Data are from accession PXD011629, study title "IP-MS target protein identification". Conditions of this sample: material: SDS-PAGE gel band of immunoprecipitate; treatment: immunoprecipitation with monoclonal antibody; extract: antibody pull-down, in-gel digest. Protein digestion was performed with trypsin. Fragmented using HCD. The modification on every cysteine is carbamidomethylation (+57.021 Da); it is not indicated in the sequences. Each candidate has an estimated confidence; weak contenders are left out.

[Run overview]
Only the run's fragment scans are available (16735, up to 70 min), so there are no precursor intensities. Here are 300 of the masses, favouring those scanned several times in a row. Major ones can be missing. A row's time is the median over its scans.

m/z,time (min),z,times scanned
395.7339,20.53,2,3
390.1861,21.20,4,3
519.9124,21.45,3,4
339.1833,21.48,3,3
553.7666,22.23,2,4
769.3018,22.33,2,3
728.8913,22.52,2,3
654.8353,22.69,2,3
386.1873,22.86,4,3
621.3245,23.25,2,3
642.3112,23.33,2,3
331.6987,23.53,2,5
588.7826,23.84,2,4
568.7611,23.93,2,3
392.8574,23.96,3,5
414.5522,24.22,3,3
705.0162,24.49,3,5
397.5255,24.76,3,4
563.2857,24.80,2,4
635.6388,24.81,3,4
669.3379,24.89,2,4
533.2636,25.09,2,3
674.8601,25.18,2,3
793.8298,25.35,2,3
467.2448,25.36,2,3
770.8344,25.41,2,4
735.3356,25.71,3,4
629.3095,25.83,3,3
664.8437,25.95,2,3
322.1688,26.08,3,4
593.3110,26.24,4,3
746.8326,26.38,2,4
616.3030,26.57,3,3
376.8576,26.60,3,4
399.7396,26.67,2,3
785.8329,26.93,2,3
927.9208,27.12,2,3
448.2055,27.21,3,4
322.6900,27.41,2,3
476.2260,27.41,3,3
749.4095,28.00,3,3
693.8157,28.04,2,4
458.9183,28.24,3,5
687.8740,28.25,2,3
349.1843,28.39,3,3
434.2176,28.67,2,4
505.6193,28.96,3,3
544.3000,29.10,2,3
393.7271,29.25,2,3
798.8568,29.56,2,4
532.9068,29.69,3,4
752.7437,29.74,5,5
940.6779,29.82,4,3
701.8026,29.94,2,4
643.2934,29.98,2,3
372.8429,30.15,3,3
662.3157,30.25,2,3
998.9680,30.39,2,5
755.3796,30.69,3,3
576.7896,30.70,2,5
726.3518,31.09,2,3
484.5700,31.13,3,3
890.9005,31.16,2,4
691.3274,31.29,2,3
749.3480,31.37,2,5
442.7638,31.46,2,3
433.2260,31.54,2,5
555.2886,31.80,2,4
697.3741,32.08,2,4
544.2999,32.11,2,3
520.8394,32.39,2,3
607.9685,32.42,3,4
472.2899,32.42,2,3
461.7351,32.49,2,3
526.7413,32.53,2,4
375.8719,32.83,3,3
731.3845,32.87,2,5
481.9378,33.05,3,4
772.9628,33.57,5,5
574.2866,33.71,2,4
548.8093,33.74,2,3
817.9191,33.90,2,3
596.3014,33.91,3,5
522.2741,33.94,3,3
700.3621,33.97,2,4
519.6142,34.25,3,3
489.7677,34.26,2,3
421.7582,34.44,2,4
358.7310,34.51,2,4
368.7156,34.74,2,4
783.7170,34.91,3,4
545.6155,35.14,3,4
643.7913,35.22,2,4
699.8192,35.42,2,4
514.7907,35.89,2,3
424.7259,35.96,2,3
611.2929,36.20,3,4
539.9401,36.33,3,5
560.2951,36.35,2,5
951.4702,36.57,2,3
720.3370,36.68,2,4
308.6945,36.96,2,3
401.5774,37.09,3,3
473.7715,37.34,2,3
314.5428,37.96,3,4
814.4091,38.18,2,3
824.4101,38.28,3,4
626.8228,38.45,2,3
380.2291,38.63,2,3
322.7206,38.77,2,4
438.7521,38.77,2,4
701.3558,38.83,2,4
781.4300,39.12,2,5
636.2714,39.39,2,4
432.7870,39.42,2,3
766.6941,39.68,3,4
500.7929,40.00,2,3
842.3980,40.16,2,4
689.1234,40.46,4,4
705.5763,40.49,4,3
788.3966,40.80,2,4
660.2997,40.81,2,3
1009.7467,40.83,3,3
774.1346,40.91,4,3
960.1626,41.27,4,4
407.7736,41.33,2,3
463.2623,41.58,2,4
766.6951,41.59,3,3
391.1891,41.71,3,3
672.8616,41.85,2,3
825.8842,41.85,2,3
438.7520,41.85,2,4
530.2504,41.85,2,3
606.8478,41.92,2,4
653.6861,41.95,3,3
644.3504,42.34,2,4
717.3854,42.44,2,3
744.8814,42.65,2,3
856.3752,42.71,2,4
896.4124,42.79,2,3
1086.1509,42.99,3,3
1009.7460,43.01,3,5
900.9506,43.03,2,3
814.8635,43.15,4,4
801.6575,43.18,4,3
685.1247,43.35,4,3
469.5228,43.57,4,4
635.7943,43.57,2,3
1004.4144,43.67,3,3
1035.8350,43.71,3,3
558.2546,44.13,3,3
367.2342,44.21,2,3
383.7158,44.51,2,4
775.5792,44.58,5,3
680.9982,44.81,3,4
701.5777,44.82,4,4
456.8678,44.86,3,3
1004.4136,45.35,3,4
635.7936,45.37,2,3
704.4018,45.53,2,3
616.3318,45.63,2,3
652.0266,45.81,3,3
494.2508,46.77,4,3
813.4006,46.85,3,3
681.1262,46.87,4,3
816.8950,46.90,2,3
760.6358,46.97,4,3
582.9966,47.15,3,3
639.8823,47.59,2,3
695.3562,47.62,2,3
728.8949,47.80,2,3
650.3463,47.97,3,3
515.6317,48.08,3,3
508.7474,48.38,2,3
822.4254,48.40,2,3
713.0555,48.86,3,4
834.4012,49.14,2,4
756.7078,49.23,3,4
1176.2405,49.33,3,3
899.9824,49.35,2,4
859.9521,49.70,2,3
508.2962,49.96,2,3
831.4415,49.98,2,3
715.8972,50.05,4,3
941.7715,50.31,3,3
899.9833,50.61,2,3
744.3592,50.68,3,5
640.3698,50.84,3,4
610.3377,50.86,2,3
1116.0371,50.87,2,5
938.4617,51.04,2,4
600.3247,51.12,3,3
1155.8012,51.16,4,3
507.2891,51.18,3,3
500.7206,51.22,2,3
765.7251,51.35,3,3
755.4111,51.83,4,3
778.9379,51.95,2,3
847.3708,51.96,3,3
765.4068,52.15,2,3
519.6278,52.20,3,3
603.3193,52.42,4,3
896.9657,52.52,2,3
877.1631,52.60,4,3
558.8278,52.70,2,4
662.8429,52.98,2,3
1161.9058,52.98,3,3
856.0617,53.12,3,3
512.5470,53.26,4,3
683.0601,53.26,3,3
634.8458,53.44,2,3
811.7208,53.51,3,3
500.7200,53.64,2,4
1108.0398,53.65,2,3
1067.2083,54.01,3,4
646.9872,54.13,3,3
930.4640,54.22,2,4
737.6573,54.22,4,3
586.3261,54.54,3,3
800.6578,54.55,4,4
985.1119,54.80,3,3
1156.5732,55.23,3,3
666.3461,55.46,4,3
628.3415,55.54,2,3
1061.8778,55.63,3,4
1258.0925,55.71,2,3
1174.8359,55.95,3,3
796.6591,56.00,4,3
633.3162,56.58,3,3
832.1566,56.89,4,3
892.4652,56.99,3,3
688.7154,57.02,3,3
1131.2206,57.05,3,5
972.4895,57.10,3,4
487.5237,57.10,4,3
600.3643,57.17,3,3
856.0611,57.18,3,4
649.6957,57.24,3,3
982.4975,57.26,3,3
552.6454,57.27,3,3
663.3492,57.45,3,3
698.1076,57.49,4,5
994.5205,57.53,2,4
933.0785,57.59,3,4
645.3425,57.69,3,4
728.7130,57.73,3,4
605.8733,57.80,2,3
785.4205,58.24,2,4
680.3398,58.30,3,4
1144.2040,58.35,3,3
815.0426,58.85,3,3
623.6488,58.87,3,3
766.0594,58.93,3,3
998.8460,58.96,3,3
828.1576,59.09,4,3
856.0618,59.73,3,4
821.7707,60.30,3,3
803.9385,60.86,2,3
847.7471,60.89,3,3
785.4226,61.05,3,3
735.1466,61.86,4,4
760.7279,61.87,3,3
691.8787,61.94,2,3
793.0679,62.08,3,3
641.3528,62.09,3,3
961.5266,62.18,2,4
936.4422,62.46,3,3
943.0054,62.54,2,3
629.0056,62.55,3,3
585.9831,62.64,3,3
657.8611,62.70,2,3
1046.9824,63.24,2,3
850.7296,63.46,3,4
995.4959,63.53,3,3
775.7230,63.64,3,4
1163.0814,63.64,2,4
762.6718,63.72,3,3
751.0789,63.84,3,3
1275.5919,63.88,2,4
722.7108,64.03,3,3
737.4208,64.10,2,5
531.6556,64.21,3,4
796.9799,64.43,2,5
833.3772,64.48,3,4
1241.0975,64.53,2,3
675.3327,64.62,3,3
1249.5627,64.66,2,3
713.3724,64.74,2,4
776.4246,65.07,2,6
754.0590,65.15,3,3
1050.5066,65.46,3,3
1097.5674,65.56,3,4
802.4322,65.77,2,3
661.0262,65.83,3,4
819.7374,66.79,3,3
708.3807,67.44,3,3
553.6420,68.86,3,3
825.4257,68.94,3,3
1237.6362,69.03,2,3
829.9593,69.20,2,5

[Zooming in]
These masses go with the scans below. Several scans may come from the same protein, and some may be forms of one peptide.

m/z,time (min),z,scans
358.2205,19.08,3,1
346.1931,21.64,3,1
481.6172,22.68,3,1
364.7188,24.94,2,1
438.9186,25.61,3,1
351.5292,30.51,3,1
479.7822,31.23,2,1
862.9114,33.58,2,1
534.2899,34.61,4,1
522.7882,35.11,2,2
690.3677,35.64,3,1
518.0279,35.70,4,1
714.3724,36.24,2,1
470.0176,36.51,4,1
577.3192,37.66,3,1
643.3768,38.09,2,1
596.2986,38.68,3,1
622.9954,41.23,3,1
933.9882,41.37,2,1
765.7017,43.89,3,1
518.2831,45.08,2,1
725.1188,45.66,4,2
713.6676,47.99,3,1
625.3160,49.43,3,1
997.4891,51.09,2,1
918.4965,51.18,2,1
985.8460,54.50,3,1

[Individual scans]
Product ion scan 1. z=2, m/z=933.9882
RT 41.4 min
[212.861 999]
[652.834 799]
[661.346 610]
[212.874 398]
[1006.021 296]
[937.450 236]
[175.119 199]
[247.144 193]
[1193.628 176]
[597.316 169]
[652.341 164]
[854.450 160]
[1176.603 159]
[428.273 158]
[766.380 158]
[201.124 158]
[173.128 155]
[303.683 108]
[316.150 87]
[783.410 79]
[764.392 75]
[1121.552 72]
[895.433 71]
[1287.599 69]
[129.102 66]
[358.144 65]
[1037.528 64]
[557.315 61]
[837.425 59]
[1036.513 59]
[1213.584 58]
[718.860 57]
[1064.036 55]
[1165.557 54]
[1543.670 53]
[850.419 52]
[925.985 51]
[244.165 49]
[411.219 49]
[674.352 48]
Putative peptide: VFLADQPIEAPEEPRR 99%
Protein: Utrophin (UTRN, P46939, Homo sapiens)
Peak annotations: y11-NH3²⁺ = 652.834, y11²⁺ = 661.346, y1 = 175.119, b2 = 247.144, y10 = 1193.628, y10²⁺ = 597.316, y11-H2O²⁺ = 652.341, y7 = 854.450, y10-NH3 = 1176.603, y3 = 428.273, y6-NH3 = 766.380, y6 = 783.410, y4 = 557.315, y7-NH3 = 837.425, y12²⁺ = 718.860, b6 = 674.352

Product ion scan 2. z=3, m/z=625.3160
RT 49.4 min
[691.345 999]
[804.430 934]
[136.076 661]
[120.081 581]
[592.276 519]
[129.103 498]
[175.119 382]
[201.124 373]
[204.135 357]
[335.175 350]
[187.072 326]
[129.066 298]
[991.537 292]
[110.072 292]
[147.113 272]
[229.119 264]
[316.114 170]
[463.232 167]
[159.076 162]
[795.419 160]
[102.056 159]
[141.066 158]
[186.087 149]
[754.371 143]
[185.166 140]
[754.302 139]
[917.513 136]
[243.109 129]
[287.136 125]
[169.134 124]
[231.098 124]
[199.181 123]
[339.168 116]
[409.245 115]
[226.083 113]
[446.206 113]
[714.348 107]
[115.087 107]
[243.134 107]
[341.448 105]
Putative peptide: ADELNQTGQILVEQMGK 99%
Protein: Utrophin (UTRN, P46939, Homo sapiens)
Peak annotations: y6 = 691.345, y7 = 804.430, y5 = 592.276, y1-H2O = 129.103, int(VE-CO) = 201.124, y2 = 204.135, y3 = 335.175, b2 = 187.072, y1 = 147.113, int(VE) = 229.119, b3 = 316.114, y4 = 463.232, a2 = 159.076, Imm-E = 102.056, int(GQ) = 186.087, y8 = 917.513, int(NQ) = 243.109, int(QTG) = 287.136, y4-NH3 = 446.206, int(EL) = 243.134

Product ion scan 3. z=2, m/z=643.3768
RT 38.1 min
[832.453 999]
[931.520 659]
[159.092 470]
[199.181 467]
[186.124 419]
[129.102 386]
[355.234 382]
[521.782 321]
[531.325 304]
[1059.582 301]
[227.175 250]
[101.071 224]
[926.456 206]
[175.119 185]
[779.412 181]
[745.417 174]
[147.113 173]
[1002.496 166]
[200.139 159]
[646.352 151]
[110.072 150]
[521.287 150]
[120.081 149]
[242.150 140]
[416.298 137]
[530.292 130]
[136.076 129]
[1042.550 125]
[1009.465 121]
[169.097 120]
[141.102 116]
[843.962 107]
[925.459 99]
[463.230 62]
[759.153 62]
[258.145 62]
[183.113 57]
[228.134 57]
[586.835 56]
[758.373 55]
Putative peptide: LLQVSVDDRLK 99%
Protein: Utrophin (UTRN, P46939, Homo sapiens)
Peak annotations: y7 = 832.453, y8 = 931.520, a2 = 199.181, y1-H2O = 129.102, b3 = 355.234, y9-NH3²⁺ = 521.782, y4 = 531.325, y9 = 1059.582, b2 = 227.175, Imm-Q = 101.071, y6 = 745.417, y1 = 147.113, int(QV-CO) = 200.139, y5 = 646.352, y9-H2O²⁺ = 521.287, int(LQ) = 242.150, y3 = 416.298, y9²⁺ = 530.292, y9-NH3 = 1042.550, int(QV) = 228.134, y10²⁺ = 586.835

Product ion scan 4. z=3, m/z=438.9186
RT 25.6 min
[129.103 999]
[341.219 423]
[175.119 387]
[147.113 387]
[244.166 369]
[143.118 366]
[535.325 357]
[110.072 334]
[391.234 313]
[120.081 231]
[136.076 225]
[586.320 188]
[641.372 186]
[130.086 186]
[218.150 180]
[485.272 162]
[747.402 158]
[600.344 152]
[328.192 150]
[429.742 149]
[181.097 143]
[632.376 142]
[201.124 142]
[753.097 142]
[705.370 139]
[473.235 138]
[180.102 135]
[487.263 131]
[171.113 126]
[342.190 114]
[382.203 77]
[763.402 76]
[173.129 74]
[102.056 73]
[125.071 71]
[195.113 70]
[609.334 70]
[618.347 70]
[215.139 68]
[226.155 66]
Putative peptide: SKQELPPPPPPK 99%
Protein: Utrophin (UTRN, P46939, Homo sapiens)
Peak annotations: y1-H2O = 129.103, y3 = 341.219, y1 = 147.113, y2 = 244.166, y5 = 535.325, b5 = 586.320, y1-NH3 = 130.086, y6 = 632.376, b4 = 473.235, y3²⁺ = 171.113, b6²⁺ = 342.190, b7-NH3²⁺ = 382.203, b7-NH3 = 763.402, Imm-E = 102.056, y2-H2O = 226.155

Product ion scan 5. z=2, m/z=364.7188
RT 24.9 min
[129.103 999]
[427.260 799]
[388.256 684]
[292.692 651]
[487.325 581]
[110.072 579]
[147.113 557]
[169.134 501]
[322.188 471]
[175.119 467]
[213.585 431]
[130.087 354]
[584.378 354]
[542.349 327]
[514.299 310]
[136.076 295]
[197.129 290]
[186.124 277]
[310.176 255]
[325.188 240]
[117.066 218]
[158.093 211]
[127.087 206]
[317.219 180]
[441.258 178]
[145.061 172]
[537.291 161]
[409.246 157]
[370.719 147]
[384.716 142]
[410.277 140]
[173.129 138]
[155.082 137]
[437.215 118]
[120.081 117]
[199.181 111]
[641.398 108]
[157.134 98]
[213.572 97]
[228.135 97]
Putative peptide: SGPVAGIK 99%
Protein: Utrophin (UTRN, P46939, Homo sapiens)
Peak annotations: y1-H2O = 129.103, y4 = 388.256, y6²⁺ = 292.692, y5 = 487.325, y1 = 147.113, y1-NH3 = 130.087, y6 = 584.378, int(GPVA) = 325.188, a2 = 117.066, y3 = 317.219, b2 = 145.061, y7 = 641.398, int(VAG) = 228.135

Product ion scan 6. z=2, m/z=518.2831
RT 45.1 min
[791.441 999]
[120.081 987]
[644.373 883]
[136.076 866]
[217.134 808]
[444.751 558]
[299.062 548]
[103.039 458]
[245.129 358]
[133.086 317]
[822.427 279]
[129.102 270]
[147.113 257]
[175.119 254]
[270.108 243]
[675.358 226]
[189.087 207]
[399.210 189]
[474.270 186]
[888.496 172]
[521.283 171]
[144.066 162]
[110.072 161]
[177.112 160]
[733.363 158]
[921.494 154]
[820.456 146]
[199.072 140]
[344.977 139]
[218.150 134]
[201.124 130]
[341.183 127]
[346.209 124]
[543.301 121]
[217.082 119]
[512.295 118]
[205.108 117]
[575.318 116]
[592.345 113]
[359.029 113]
Putative peptide: FPFGIQQAK 99%
Protein: AT-rich interactive domain-containing protein 1B (ARID1B, Q8NFD5, Homo sapiens)
Peak annotations: y7 = 791.441, Imm-F = 120.081, y6 = 644.373, a2 = 217.134, y8²⁺ = 444.751, b2 = 245.129, y1-H2O = 129.102, y1 = 147.113, y4 = 474.270, y8 = 888.496, y2 = 218.150, y2-NH3 = 201.124, y3 = 346.209

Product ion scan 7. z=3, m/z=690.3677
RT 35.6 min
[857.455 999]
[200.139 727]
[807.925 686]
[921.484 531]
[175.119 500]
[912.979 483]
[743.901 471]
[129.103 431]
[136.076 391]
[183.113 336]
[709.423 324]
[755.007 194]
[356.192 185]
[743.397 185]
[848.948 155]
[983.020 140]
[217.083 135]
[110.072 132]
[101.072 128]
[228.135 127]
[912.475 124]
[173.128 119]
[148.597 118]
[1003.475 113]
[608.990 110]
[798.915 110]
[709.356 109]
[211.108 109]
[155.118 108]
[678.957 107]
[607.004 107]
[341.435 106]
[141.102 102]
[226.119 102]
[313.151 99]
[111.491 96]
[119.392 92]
Putative peptide: NLQVEYEQLKDQHLRR 90%
Protein: Utrophin (UTRN, P46939, Homo sapiens)
Peak annotations: y13²⁺ = 857.455, a2 = 200.139, y12²⁺ = 807.925, y14²⁺ = 921.484, y1 = 175.119, y14-NH3²⁺ = 912.979, Imm-Y = 136.076, y5 = 709.423, b3 = 356.192, y11²⁺ = 743.397, y13-NH3²⁺ = 848.948, Imm-H = 110.072, Imm-Q = 101.072, b2 = 228.135, y14-H2O²⁺ = 912.475, y12-H2O²⁺ = 798.915, b2-NH3 = 211.108

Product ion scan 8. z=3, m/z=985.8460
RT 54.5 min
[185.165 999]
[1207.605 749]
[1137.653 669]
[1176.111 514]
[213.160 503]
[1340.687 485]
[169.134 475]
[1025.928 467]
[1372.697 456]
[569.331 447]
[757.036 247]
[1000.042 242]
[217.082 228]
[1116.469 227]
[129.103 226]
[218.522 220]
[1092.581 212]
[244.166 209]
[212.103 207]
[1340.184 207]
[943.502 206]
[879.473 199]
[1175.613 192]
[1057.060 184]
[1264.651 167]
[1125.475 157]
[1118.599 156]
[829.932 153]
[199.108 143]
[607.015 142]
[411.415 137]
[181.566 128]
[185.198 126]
Putative peptide: LVSELDDANLQVENVRDQALILM[Oxidation]NAR 90%
Protein: Utrophin (UTRN, P46939, Homo sapiens)
Peak annotations: a2 = 185.165, y21²⁺ = 1207.605, y21-CH4SO²⁺ iso1 = 1176.111, b2 = 213.160, y17²⁺ = 1000.042, y19²⁺ = 1092.581, y16²⁺ = 943.502, y15²⁺ = 879.473, y21-CH4SO²⁺ = 1175.613, y18²⁺ = 1057.060, y14²⁺ = 829.932

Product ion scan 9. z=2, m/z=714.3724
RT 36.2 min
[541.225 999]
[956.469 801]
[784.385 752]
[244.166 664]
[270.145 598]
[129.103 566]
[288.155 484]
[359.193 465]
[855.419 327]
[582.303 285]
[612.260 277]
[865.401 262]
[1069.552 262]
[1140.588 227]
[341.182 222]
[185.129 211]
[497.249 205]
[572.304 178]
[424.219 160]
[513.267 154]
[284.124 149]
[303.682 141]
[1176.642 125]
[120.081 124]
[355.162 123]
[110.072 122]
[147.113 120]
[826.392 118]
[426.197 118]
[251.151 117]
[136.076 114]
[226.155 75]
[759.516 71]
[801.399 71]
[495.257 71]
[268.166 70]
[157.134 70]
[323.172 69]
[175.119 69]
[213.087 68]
Putative peptide: SSIALTAPDAAADPK 99%
Protein: AT-rich interactive domain-containing protein 1B (ARID1B, Q8NFD5, Homo sapiens)
Peak annotations: int(PDAAAD) = 541.225, y10 = 956.469, y8 = 784.385, y2 = 244.166, b3-H2O = 270.145, y1-H2O = 129.103, b3 = 288.155, b4 = 359.193, y9 = 855.419, b12 = 1069.552, y12 = 1140.588, b4-H2O = 341.182, int(IA) = 185.129, y6 = 572.304, int(APD) = 284.124, int(APDA) = 355.162, y1 = 147.113, int(PDAAA) = 426.197, y2-H2O = 226.155, int(IA-CO) = 157.134, int(PD) = 213.087

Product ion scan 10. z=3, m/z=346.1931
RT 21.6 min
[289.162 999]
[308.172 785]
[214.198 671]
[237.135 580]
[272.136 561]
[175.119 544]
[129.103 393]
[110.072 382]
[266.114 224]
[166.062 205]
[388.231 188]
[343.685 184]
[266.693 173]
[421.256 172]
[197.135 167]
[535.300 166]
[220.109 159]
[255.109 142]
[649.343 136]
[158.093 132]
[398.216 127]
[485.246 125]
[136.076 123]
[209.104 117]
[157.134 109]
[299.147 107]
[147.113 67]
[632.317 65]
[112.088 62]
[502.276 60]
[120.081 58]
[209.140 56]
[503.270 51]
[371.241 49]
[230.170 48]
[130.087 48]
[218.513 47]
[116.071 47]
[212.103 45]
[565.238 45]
Putative peptide: VHALNNVNR 99%
Protein: Utrophin (UTRN, P46939, Homo sapiens)
Peak annotations: y2 = 289.162, b3 = 308.172, b2 = 237.135, y2-NH3 = 272.136, y1 = 175.119, Imm-H = 110.072, y3 = 388.231, b4 = 421.256, b5 = 535.300, b6 = 649.343, y1-NH3 = 158.093, y4-NH3 = 485.246, int(HA) = 209.104, b6-NH3 = 632.317, Imm-R-NH3 = 112.088, y4 = 502.276, a2 = 209.140

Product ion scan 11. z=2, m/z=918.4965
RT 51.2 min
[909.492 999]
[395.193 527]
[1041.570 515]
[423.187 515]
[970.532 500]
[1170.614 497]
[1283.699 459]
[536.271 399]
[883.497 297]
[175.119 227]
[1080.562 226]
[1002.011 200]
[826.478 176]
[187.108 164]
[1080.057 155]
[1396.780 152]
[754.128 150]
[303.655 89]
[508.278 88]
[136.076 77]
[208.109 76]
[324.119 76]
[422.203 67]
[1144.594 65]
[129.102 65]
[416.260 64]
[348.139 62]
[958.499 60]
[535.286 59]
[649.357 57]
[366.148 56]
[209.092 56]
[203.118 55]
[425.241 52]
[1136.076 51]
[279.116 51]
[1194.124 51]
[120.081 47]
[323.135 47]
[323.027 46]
Putative peptide: QPDVILEASGPEAIQIR 99%
Protein: Utrophin (UTRN, P46939, Homo sapiens)
Peak annotations: p-H2O²⁺ = 909.492, y10 = 1041.570, b4-NH3 = 423.187, y9 = 970.532, y11 = 1170.614, y12 = 1283.699, b5-NH3 = 536.271, y8 = 883.497, y1 = 175.119, y7 = 826.478, y13 = 1396.780, b2-H2O = 208.109, b3-NH3 = 324.119, b4-H2O = 422.203, y3 = 416.260, b5-H2O = 535.286, b6-NH3 = 649.357, b2-NH3 = 209.092, int(PDVI) = 425.241, b3-H2O = 323.135

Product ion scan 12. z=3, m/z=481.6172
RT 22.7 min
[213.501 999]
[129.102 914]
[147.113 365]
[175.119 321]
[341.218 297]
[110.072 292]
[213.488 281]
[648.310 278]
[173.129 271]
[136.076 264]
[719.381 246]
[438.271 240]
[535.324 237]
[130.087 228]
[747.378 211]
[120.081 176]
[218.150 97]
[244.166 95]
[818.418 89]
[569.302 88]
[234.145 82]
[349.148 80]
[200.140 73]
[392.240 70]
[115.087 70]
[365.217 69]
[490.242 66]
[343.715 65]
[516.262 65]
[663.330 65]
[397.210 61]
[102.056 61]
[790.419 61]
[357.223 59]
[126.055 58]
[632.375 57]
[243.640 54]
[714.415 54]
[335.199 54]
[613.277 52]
Relative to scan 4, the neutral mass is about 128.10 Da heavier. The peaks in common include that scan's y1, y2, y3, y5 and y6. Shifted by that mass: that scan's b5 to 714.415 (b6 here).
Putative peptide: KSKQELPPPPPPK 99%
Protein: Utrophin (UTRN, P46939, Homo sapiens)
Peak annotations: y1-H2O = 129.102, y1 = 147.113, y3 = 341.218, y4 = 438.271, y5 = 535.324, y1-NH3 = 130.087, y2 = 244.166, y7²⁺ = 365.217, Imm-E = 102.056, y6 = 632.375, b6 = 714.415

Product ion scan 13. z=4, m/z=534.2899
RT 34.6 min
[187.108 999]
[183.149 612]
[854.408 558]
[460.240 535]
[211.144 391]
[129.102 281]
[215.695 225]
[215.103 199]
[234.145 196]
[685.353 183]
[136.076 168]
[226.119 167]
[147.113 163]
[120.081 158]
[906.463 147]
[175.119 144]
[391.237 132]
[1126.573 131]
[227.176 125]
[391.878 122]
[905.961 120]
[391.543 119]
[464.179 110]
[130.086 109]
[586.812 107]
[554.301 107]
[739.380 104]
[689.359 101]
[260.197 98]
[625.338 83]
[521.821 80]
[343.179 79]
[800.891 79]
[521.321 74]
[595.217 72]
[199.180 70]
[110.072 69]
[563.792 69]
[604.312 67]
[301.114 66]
Putative peptide: LPLPLKADGKEEGTPQPESK 90%
Protein: AT-rich interactive domain-containing protein 1B (ARID1B, Q8NFD5, Homo sapiens)
Peak annotations: a2 = 183.149, y4 = 460.240, b2 = 211.144, y1-H2O = 129.102, y2 = 234.145, y6 = 685.353, y1 = 147.113, y17²⁺ iso1 = 906.463, y17²⁺ = 905.961, y1-NH3 = 130.086, y6²⁺ = 343.179, y15²⁺ = 800.891, y17³⁺ = 604.312

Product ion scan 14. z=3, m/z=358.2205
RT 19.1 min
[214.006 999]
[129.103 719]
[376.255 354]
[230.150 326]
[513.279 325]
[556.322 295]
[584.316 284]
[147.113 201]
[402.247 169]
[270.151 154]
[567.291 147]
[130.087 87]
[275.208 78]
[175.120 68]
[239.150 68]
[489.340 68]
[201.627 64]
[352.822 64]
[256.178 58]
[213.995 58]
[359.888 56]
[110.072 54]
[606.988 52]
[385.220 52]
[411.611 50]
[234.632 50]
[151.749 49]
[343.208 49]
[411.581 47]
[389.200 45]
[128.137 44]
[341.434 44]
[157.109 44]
Putative peptide: VREQAITKK 99%
Protein: Utrophin (UTRN, P46939, Homo sapiens)
Peak annotations: y1-H2O = 129.103, y3 = 376.255, y6³⁺ = 230.150, b4 = 513.279, a5 = 556.322, b5 = 584.316, y1 = 147.113, b5-NH3 = 567.291, y1-NH3 = 130.087, y2 = 275.208, b2-NH3 = 239.150, y4 = 489.340, b2 = 256.178, b3 = 385.220

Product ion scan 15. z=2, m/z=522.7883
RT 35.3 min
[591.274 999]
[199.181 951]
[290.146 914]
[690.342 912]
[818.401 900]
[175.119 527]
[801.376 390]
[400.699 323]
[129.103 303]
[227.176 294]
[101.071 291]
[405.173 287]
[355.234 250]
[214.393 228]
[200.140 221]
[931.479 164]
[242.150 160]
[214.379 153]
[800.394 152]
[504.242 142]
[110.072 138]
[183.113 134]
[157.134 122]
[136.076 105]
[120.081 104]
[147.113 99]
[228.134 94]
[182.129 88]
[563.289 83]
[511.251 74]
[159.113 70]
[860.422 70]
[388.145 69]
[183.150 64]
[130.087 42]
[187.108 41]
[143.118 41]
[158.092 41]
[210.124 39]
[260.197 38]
Compared with scan 3, this peptide measures about 241.18 Da lighter. The peaks in common include that scan's b2 and b3. Moved by the same mass: that scan's y3 to 175.119 (y1 here), y4 to 290.146 (y2 here), y5 to 405.173 (y3 here), y6 to 504.242 (y4 here), y7 to 591.274 (y5 here).
Putative peptide: LLQVSVDDR 99%
Protein: Utrophin (UTRN, P46939, Homo sapiens)
Peak annotations: y5 = 591.274, a2 = 199.181, y2 = 290.146, y6 = 690.342, y7 = 818.401, y1 = 175.119, y7-NH3 = 801.376, y7-H2O²⁺ = 400.699, b2 = 227.176, Imm-Q = 101.071, y3 = 405.173, b3 = 355.234, int(QV-CO) = 200.140, y8 = 931.479, int(LQ) = 242.150, y7-H2O = 800.394, y4 = 504.242, int(QV) = 228.134, int(VS-CO) = 159.113, y3-NH3 = 388.145, int(VS) = 187.108, y1-NH3 = 158.092

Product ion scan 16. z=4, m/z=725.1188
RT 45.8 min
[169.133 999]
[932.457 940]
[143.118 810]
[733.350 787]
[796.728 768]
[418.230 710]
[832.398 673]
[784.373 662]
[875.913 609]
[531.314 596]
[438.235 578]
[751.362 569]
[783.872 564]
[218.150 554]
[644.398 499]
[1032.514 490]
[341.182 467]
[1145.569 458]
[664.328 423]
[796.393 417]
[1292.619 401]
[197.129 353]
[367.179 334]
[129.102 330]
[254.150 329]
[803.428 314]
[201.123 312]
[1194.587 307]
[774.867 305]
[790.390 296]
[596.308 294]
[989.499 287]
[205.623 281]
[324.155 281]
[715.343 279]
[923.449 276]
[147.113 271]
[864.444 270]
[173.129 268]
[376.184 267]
Putative peptide: GLPVGSPPESIISPHHTSEDSELIAEAK 99%
Protein: Utrophin (UTRN, P46939, Homo sapiens)
Peak annotations: int(PV-CO) = 169.133, y17²⁺ = 932.457, a2 = 143.118, y22³⁺ iso1 = 796.728, y4 = 418.230, y15²⁺ = 832.398, y14²⁺ iso1 = 784.373, y16²⁺ = 875.913, y5 = 531.314, int(PVGSP) = 438.235, y14²⁺ = 783.872, y2 = 218.150, y6 = 644.398, y19²⁺ = 1032.514, int(PVGS) = 341.182, y21²⁺ = 1145.569, y22³⁺ = 796.393, y12 = 1292.619, int(PV) = 197.129, y1-H2O = 129.102, int(PVG) = 254.150, b16²⁺ = 803.428, y2-NH3 = 201.123, y14-H2O²⁺ = 774.867, int(PPE) = 324.155, y13²⁺ = 715.343, y17-H2O²⁺ = 923.449, y1 = 147.113

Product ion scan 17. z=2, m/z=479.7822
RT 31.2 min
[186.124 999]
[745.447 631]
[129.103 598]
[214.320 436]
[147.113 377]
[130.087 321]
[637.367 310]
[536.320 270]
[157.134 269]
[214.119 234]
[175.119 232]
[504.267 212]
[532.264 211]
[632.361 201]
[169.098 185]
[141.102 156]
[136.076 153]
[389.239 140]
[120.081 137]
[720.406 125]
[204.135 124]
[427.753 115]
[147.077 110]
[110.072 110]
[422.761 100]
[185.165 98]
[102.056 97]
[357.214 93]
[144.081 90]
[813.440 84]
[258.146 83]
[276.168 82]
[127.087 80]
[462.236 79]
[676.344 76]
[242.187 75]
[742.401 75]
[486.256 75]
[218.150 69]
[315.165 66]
Putative peptide: NVLKDLEK 99%
Protein: Utrophin (UTRN, P46939, Homo sapiens)
Peak annotations: a2 = 186.124, y6 = 745.447, y1-H2O = 129.103, y1 = 147.113, y1-NH3 = 130.087, b2 = 214.119, y4 = 504.267, y5 = 632.361, y3 = 389.239, y7²⁺ = 422.761, Imm-E = 102.056, int(LKD) = 357.214, y2-H2O = 258.146, int(LK) = 242.187, y4-H2O = 486.256

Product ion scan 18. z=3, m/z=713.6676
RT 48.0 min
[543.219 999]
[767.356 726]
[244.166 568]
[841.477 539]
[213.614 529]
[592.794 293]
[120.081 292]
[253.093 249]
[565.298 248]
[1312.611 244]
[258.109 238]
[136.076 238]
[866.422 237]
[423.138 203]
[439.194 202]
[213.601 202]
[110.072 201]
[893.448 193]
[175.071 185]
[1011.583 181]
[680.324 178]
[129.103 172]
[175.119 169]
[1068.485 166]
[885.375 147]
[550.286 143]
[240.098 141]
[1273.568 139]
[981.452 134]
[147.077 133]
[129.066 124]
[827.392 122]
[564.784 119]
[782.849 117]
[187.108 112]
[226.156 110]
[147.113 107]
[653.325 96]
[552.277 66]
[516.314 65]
Putative peptide: SSTISVHDPFSDVSDSSFPK 99%
Protein: AT-rich interactive domain-containing protein 1B (ARID1B, Q8NFD5, Homo sapiens)
Peak annotations: y7 = 767.356, y2 = 244.166, Imm-F = 120.081, int(HD) = 253.093, y5 = 565.298, y12 = 1312.611, b3-H2O = 258.109, y8 = 866.422, int(SVHD) = 439.194, Imm-H = 110.072, b2 = 175.071, y6 = 680.324, y1-H2O = 129.103, y10 = 1068.485, b12 = 1273.568, y9 = 981.452, a2 = 147.077, b8 = 827.392, y14²⁺ = 782.849, int(SV) = 187.108, y2-H2O = 226.156, y1 = 147.113
Apparently also in the isolation window: IRGTSYQSPHGIPIDLLDR (3+), giving y1 = 175.119, y4 = 516.314, y7 = 841.477, b8 = 893.448, y9 = 1011.583

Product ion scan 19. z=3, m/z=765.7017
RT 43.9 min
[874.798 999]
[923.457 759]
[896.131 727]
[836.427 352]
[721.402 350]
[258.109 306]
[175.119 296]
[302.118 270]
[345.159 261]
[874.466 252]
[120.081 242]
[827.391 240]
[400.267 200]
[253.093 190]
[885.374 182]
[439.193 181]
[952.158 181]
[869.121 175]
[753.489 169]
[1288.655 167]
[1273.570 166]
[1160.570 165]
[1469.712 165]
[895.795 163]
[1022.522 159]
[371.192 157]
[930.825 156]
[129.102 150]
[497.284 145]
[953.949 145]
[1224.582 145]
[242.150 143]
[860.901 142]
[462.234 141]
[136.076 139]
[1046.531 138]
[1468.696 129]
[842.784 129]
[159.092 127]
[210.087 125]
Compared with scan 18, the neutral mass is about 156.10 Da heavier. Shared peaks include scan 18's b8 and b12. Shifted by that mass: scan 18's y2 to 400.267 (y3 here), y5 to 721.402 (y6 here), y6 to 836.427 (y7 here), y7 to 923.457 (y8 here), y8 to 1022.522 (y9 here).
Putative peptide: SSTISVHDPFSDVSDSSFPKR 99%
Protein: AT-rich interactive domain-containing protein 1B (ARID1B, Q8NFD5, Homo sapiens)
Peak annotations: y8 = 923.457, y7 = 836.427, y6 = 721.402, b3-H2O = 258.109, y1 = 175.119, Imm-F = 120.081, b8 = 827.391, y3 = 400.267, int(HD) = 253.093, int(SVHD) = 439.193, b12 = 1273.570, y9 = 1022.522, b4-H2O = 371.192, y17²⁺ = 953.949, y11 = 1224.582, y15²⁺ = 860.901, y8²⁺ = 462.234, y13 = 1468.696

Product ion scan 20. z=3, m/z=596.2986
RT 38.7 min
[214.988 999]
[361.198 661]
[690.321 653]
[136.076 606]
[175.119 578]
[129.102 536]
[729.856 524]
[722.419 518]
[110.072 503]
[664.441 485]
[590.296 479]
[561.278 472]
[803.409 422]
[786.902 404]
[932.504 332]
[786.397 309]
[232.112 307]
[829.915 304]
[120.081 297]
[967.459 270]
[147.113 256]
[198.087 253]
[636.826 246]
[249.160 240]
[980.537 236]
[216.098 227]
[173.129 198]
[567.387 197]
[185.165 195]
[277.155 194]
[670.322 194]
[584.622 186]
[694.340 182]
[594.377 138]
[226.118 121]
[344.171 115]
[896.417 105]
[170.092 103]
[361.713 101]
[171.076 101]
Putative peptide: QSIADRQNALEAEWR 99%
Protein: Utrophin (UTRN, P46939, Homo sapiens)
Peak annotations: y2 = 361.198, y5 = 690.321, y1 = 175.119, y12²⁺ = 729.856, p-H2O³⁺ = 590.296, y4 = 561.278, y6 = 803.409, y13²⁺ iso1 = 786.902, y13²⁺ = 786.397, y14²⁺ = 829.915, b9-NH3 = 967.459, b2-H2O = 198.087, y10²⁺ = 636.826, b2 = 216.098, y11²⁺ = 694.340, y2-NH3 = 344.171, b8-NH3 = 896.417

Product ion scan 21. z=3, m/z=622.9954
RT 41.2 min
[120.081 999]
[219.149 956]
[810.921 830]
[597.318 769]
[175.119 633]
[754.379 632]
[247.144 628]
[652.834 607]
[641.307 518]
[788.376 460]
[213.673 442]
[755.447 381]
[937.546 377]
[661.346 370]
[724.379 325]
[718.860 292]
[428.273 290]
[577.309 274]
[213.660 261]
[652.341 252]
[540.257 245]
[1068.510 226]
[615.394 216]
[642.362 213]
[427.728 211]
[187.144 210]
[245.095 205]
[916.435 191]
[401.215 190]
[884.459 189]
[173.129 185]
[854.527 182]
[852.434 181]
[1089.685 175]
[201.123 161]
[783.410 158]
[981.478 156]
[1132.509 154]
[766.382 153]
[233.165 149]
The same neutral mass as scan 1, at another charge and at about the same time. The peaks in common include scan 1's b2, y1, y3, y6, y10²⁺, y11²⁺ and y12²⁺.
Putative peptide: VFLADQPIEAPEEPRR 99%
Protein: Utrophin (UTRN, P46939, Homo sapiens)
Peak annotations: Imm-F = 120.081, a2 = 219.149, y14²⁺ = 810.921, y10²⁺ = 597.318, y1 = 175.119, y13²⁺ = 754.379, b2 = 247.144, y11-NH3²⁺ = 652.834, y11²⁺ = 661.346, y12²⁺ = 718.860, y3 = 428.273, y11-H2O²⁺ = 652.341, y7²⁺ = 427.728, y15²⁺ = 884.459, y6 = 783.410, y6-NH3 = 766.382

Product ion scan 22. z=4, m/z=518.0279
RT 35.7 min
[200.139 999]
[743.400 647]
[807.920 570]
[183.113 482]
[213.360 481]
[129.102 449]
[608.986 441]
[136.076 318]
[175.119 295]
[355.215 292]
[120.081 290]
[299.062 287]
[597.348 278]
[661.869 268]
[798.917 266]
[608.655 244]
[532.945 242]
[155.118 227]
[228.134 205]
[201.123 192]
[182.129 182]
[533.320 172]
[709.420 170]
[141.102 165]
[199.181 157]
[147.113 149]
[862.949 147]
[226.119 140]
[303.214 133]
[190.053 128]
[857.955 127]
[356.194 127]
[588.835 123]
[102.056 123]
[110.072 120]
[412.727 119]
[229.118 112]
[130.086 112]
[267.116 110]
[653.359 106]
The same neutral mass as scan 7, at another charge and at about the same time. Shared peaks include scan 7's b2, b3, y1, y5, y11²⁺ and y12²⁺.
Putative peptide: NLQVEYEQLKDQHLRR 99%
Protein: Utrophin (UTRN, P46939, Homo sapiens)
Peak annotations: a2 = 200.139, y11²⁺ = 743.400, y12²⁺ = 807.920, Imm-Y = 136.076, y1 = 175.119, y5²⁺ = 355.215, y9²⁺ = 597.348, y10²⁺ = 661.869, y12-H2O²⁺ = 798.917, b2 = 228.134, int(VE-CO) = 201.123, y8²⁺ = 533.320, y5 = 709.420, b3 = 356.194, y9-NH3²⁺ = 588.835, Imm-E = 102.056, Imm-H = 110.072, y6²⁺ = 412.727, int(VE) = 229.118, y10-NH3²⁺ = 653.359

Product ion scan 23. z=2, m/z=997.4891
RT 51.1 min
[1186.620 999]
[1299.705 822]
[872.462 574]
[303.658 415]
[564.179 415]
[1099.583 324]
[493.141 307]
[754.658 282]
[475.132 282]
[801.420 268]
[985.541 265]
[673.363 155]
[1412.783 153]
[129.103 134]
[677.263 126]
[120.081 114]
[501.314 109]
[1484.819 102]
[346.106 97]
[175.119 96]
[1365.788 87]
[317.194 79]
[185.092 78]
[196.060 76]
Putative peptide: EM[Oxidation]SM[Oxidation]ALLSNLAQGDALAAR 99%
Protein: AT-rich interactive domain-containing protein 1B (ARID1B, Q8NFD5, Homo sapiens)
Peak annotations: y12 = 1186.620, y13 = 1299.705, y9 = 872.462, b5-H2O = 564.179, y11 = 1099.583, b4-H2O = 493.141, y8 = 801.420, y10 = 985.541, y7 = 673.363, y14 = 1412.783, b6-H2O = 677.263, y5 = 501.314, b3-H2O = 346.106, y1 = 175.119, y3 = 317.194

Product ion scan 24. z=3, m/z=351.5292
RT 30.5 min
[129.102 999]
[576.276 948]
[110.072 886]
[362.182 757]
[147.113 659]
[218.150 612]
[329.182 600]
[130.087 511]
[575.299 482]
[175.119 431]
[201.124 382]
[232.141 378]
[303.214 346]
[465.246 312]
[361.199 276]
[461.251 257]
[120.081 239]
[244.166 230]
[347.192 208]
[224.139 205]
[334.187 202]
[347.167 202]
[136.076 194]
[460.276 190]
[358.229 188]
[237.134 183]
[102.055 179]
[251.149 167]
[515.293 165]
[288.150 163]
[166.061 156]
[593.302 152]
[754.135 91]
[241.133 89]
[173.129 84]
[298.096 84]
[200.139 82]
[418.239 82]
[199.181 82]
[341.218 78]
Putative peptide: QIHVDIEAK 99%
Protein: Utrophin (UTRN, P46939, Homo sapiens)
Peak annotations: y1-H2O = 129.102, b5-NH3 = 576.276, Imm-H = 110.072, b3-NH3 = 362.182, y1 = 147.113, y2 = 218.150, y3-H2O = 329.182, y1-NH3 = 130.087, y5 = 575.299, y2-NH3 = 201.124, int(IHVD) = 465.246, b3-H2O = 361.199, b4-NH3 = 461.251, y3 = 347.192, b2-H2O = 224.139, y4 = 460.276, int(HV) = 237.134, Imm-E = 102.055, int(IH) = 251.149, y5²⁺ = 288.150, b5 = 593.302, y2-H2O = 200.139

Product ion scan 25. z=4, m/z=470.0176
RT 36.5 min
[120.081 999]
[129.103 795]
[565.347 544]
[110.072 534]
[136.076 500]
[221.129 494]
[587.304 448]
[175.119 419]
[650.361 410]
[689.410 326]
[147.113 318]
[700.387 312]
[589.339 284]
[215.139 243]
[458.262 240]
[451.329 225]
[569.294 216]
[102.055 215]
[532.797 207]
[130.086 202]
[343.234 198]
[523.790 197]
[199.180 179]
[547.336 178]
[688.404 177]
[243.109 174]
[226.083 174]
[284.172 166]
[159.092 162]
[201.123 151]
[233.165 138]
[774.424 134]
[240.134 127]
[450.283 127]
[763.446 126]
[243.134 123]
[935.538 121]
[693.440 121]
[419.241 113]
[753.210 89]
Putative peptide: KTLDEILENQKPALHK 99%
Protein: Utrophin (UTRN, P46939, Homo sapiens)
Peak annotations: y1-H2O = 129.103, y5 = 565.347, Imm-H = 110.072, b5 = 587.304, y1 = 147.113, b6 = 700.387, y10²⁺ = 589.339, b4 = 458.262, b5-H2O = 569.294, Imm-E = 102.055, y9²⁺ = 532.797, y1-NH3 = 130.086, b3 = 343.234, y9-H2O²⁺ = 523.790, y2 = 284.172, y4-H2O = 450.283, y8 = 935.538, y6 = 693.440, int(PALH) = 419.241

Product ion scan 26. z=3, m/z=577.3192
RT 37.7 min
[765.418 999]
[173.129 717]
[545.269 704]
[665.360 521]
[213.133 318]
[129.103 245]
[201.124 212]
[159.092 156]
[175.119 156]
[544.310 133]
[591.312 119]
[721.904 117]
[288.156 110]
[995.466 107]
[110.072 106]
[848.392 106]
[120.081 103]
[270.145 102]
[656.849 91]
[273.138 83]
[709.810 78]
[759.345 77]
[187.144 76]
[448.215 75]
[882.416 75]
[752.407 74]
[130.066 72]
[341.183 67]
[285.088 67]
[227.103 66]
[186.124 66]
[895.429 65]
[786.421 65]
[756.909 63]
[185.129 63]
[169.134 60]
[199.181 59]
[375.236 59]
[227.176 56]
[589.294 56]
Putative peptide: SLSLPERDKISESLR 90%
Protein: Utrophin (UTRN, P46939, Homo sapiens)
Peak annotations: y13²⁺ = 765.418, a2 = 173.129, y11²⁺ = 665.360, b2 = 201.124, y1 = 175.119, y5 = 591.312, y12²⁺ = 721.904, b3 = 288.156, b3-H2O = 270.145, y11-NH3²⁺ = 656.849, int(PE) = 227.103, y13-NH3²⁺ = 756.909, y3 = 375.236

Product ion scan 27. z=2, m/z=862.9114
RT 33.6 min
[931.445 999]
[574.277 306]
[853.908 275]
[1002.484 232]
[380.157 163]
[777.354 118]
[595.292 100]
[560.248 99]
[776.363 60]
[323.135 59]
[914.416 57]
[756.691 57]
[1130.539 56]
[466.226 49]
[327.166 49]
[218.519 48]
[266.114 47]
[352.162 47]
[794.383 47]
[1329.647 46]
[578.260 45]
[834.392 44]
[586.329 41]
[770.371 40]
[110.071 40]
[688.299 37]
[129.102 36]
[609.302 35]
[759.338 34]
Putative peptide: QGPGGPTQAPPYPGMNR 90%
Protein: AT-rich interactive domain-containing protein 1B (ARID1B, Q8NFD5, Homo sapiens)
Peak annotations: y8 = 931.445, y5 = 574.277, p-H2O²⁺ = 853.908, y9 = 1002.484, b5-NH3 = 380.157, b9-NH3 = 777.354, b9-H2O = 776.363, b4-NH3 = 323.135, y8-NH3 = 914.416, y10 = 1130.539, y8²⁺ = 466.226, int(PTQ) = 327.166, b3-NH3 = 266.114, b9 = 794.383, b7-NH3 = 578.260, y7 = 834.392, y15²⁺ = 770.371

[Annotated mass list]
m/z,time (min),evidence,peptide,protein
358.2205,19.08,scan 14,VREQAITKK,UTRN
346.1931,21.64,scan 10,VHALNNVNR,UTRN
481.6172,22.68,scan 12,KSKQELPPPPPPK,UTRN
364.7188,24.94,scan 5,SGPVAGIK,UTRN
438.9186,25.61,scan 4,SKQELPPPPPPK,UTRN
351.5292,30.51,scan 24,QIHVDIEAK,UTRN
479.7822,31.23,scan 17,NVLKDLEK,UTRN
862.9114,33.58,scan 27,QGPGGPTQAPPYPGMNR,ARID1B
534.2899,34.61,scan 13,LPLPLKADGKEEGTPQPESK,ARID1B
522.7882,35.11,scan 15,LLQVSVDDR,UTRN
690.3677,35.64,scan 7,NLQVEYEQLKDQHLRR,UTRN
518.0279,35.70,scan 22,NLQVEYEQLKDQHLRR,UTRN
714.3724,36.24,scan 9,SSIALTAPDAAADPK,ARID1B
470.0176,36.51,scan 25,KTLDEILENQKPALHK,UTRN
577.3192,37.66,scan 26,SLSLPERDKISESLR,UTRN
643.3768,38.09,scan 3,LLQVSVDDRLK,UTRN
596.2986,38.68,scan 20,QSIADRQNALEAEWR,UTRN
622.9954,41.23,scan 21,VFLADQPIEAPEEPRR,UTRN
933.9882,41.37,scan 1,VFLADQPIEAPEEPRR,UTRN
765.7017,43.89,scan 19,SSTISVHDPFSDVSDSSFPKR,ARID1B
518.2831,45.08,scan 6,FPFGIQQAK,ARID1B
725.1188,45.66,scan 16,GLPVGSPPESIISPHHTSEDSELIAEAK,UTRN
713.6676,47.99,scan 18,SSTISVHDPFSDVSDSSFPK,ARID1B
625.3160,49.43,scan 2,ADELNQTGQILVEQMGK,UTRN
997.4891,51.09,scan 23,EM[Oxidation]SM[Oxidation]ALLSNLAQGDALAAR,ARID1B
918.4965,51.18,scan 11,QPDVILEASGPEAIQIR,UTRN
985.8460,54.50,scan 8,LVSELDDANLQVENVRDQALILM[Oxidation]NAR,UTRN

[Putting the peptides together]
- Scans 1, 2, 3, 4, 5, 7, 8, 10, 11, 12, 14, 15, 16, 17, 20, 21, 22, 24, 25 and 26: 18 peptides of Utrophin (UTRN, P46939, Homo sapiens). These scans cover residues 87-95, 658-678, 681-689, 745-761, 951-966, 1085-1092, 1589-1596, 1693-1718, 1931-1947, 2151-2165, 2429-2443, 2625-2640, 2783-2793 and 3276-3319 of its 3433 residues.
- Scans 6, 9, 13, 18, 19, 23 and 27: 7 peptides of AT-rich interactive domain-containing protein 1B (ARID1B, Q8NFD5, Homo sapiens). These scans cover residues 1094-1113, 1301-1321, 1549-1565, 1831-1845, 1973-1981 and 2199-2217 of its 2319 residues.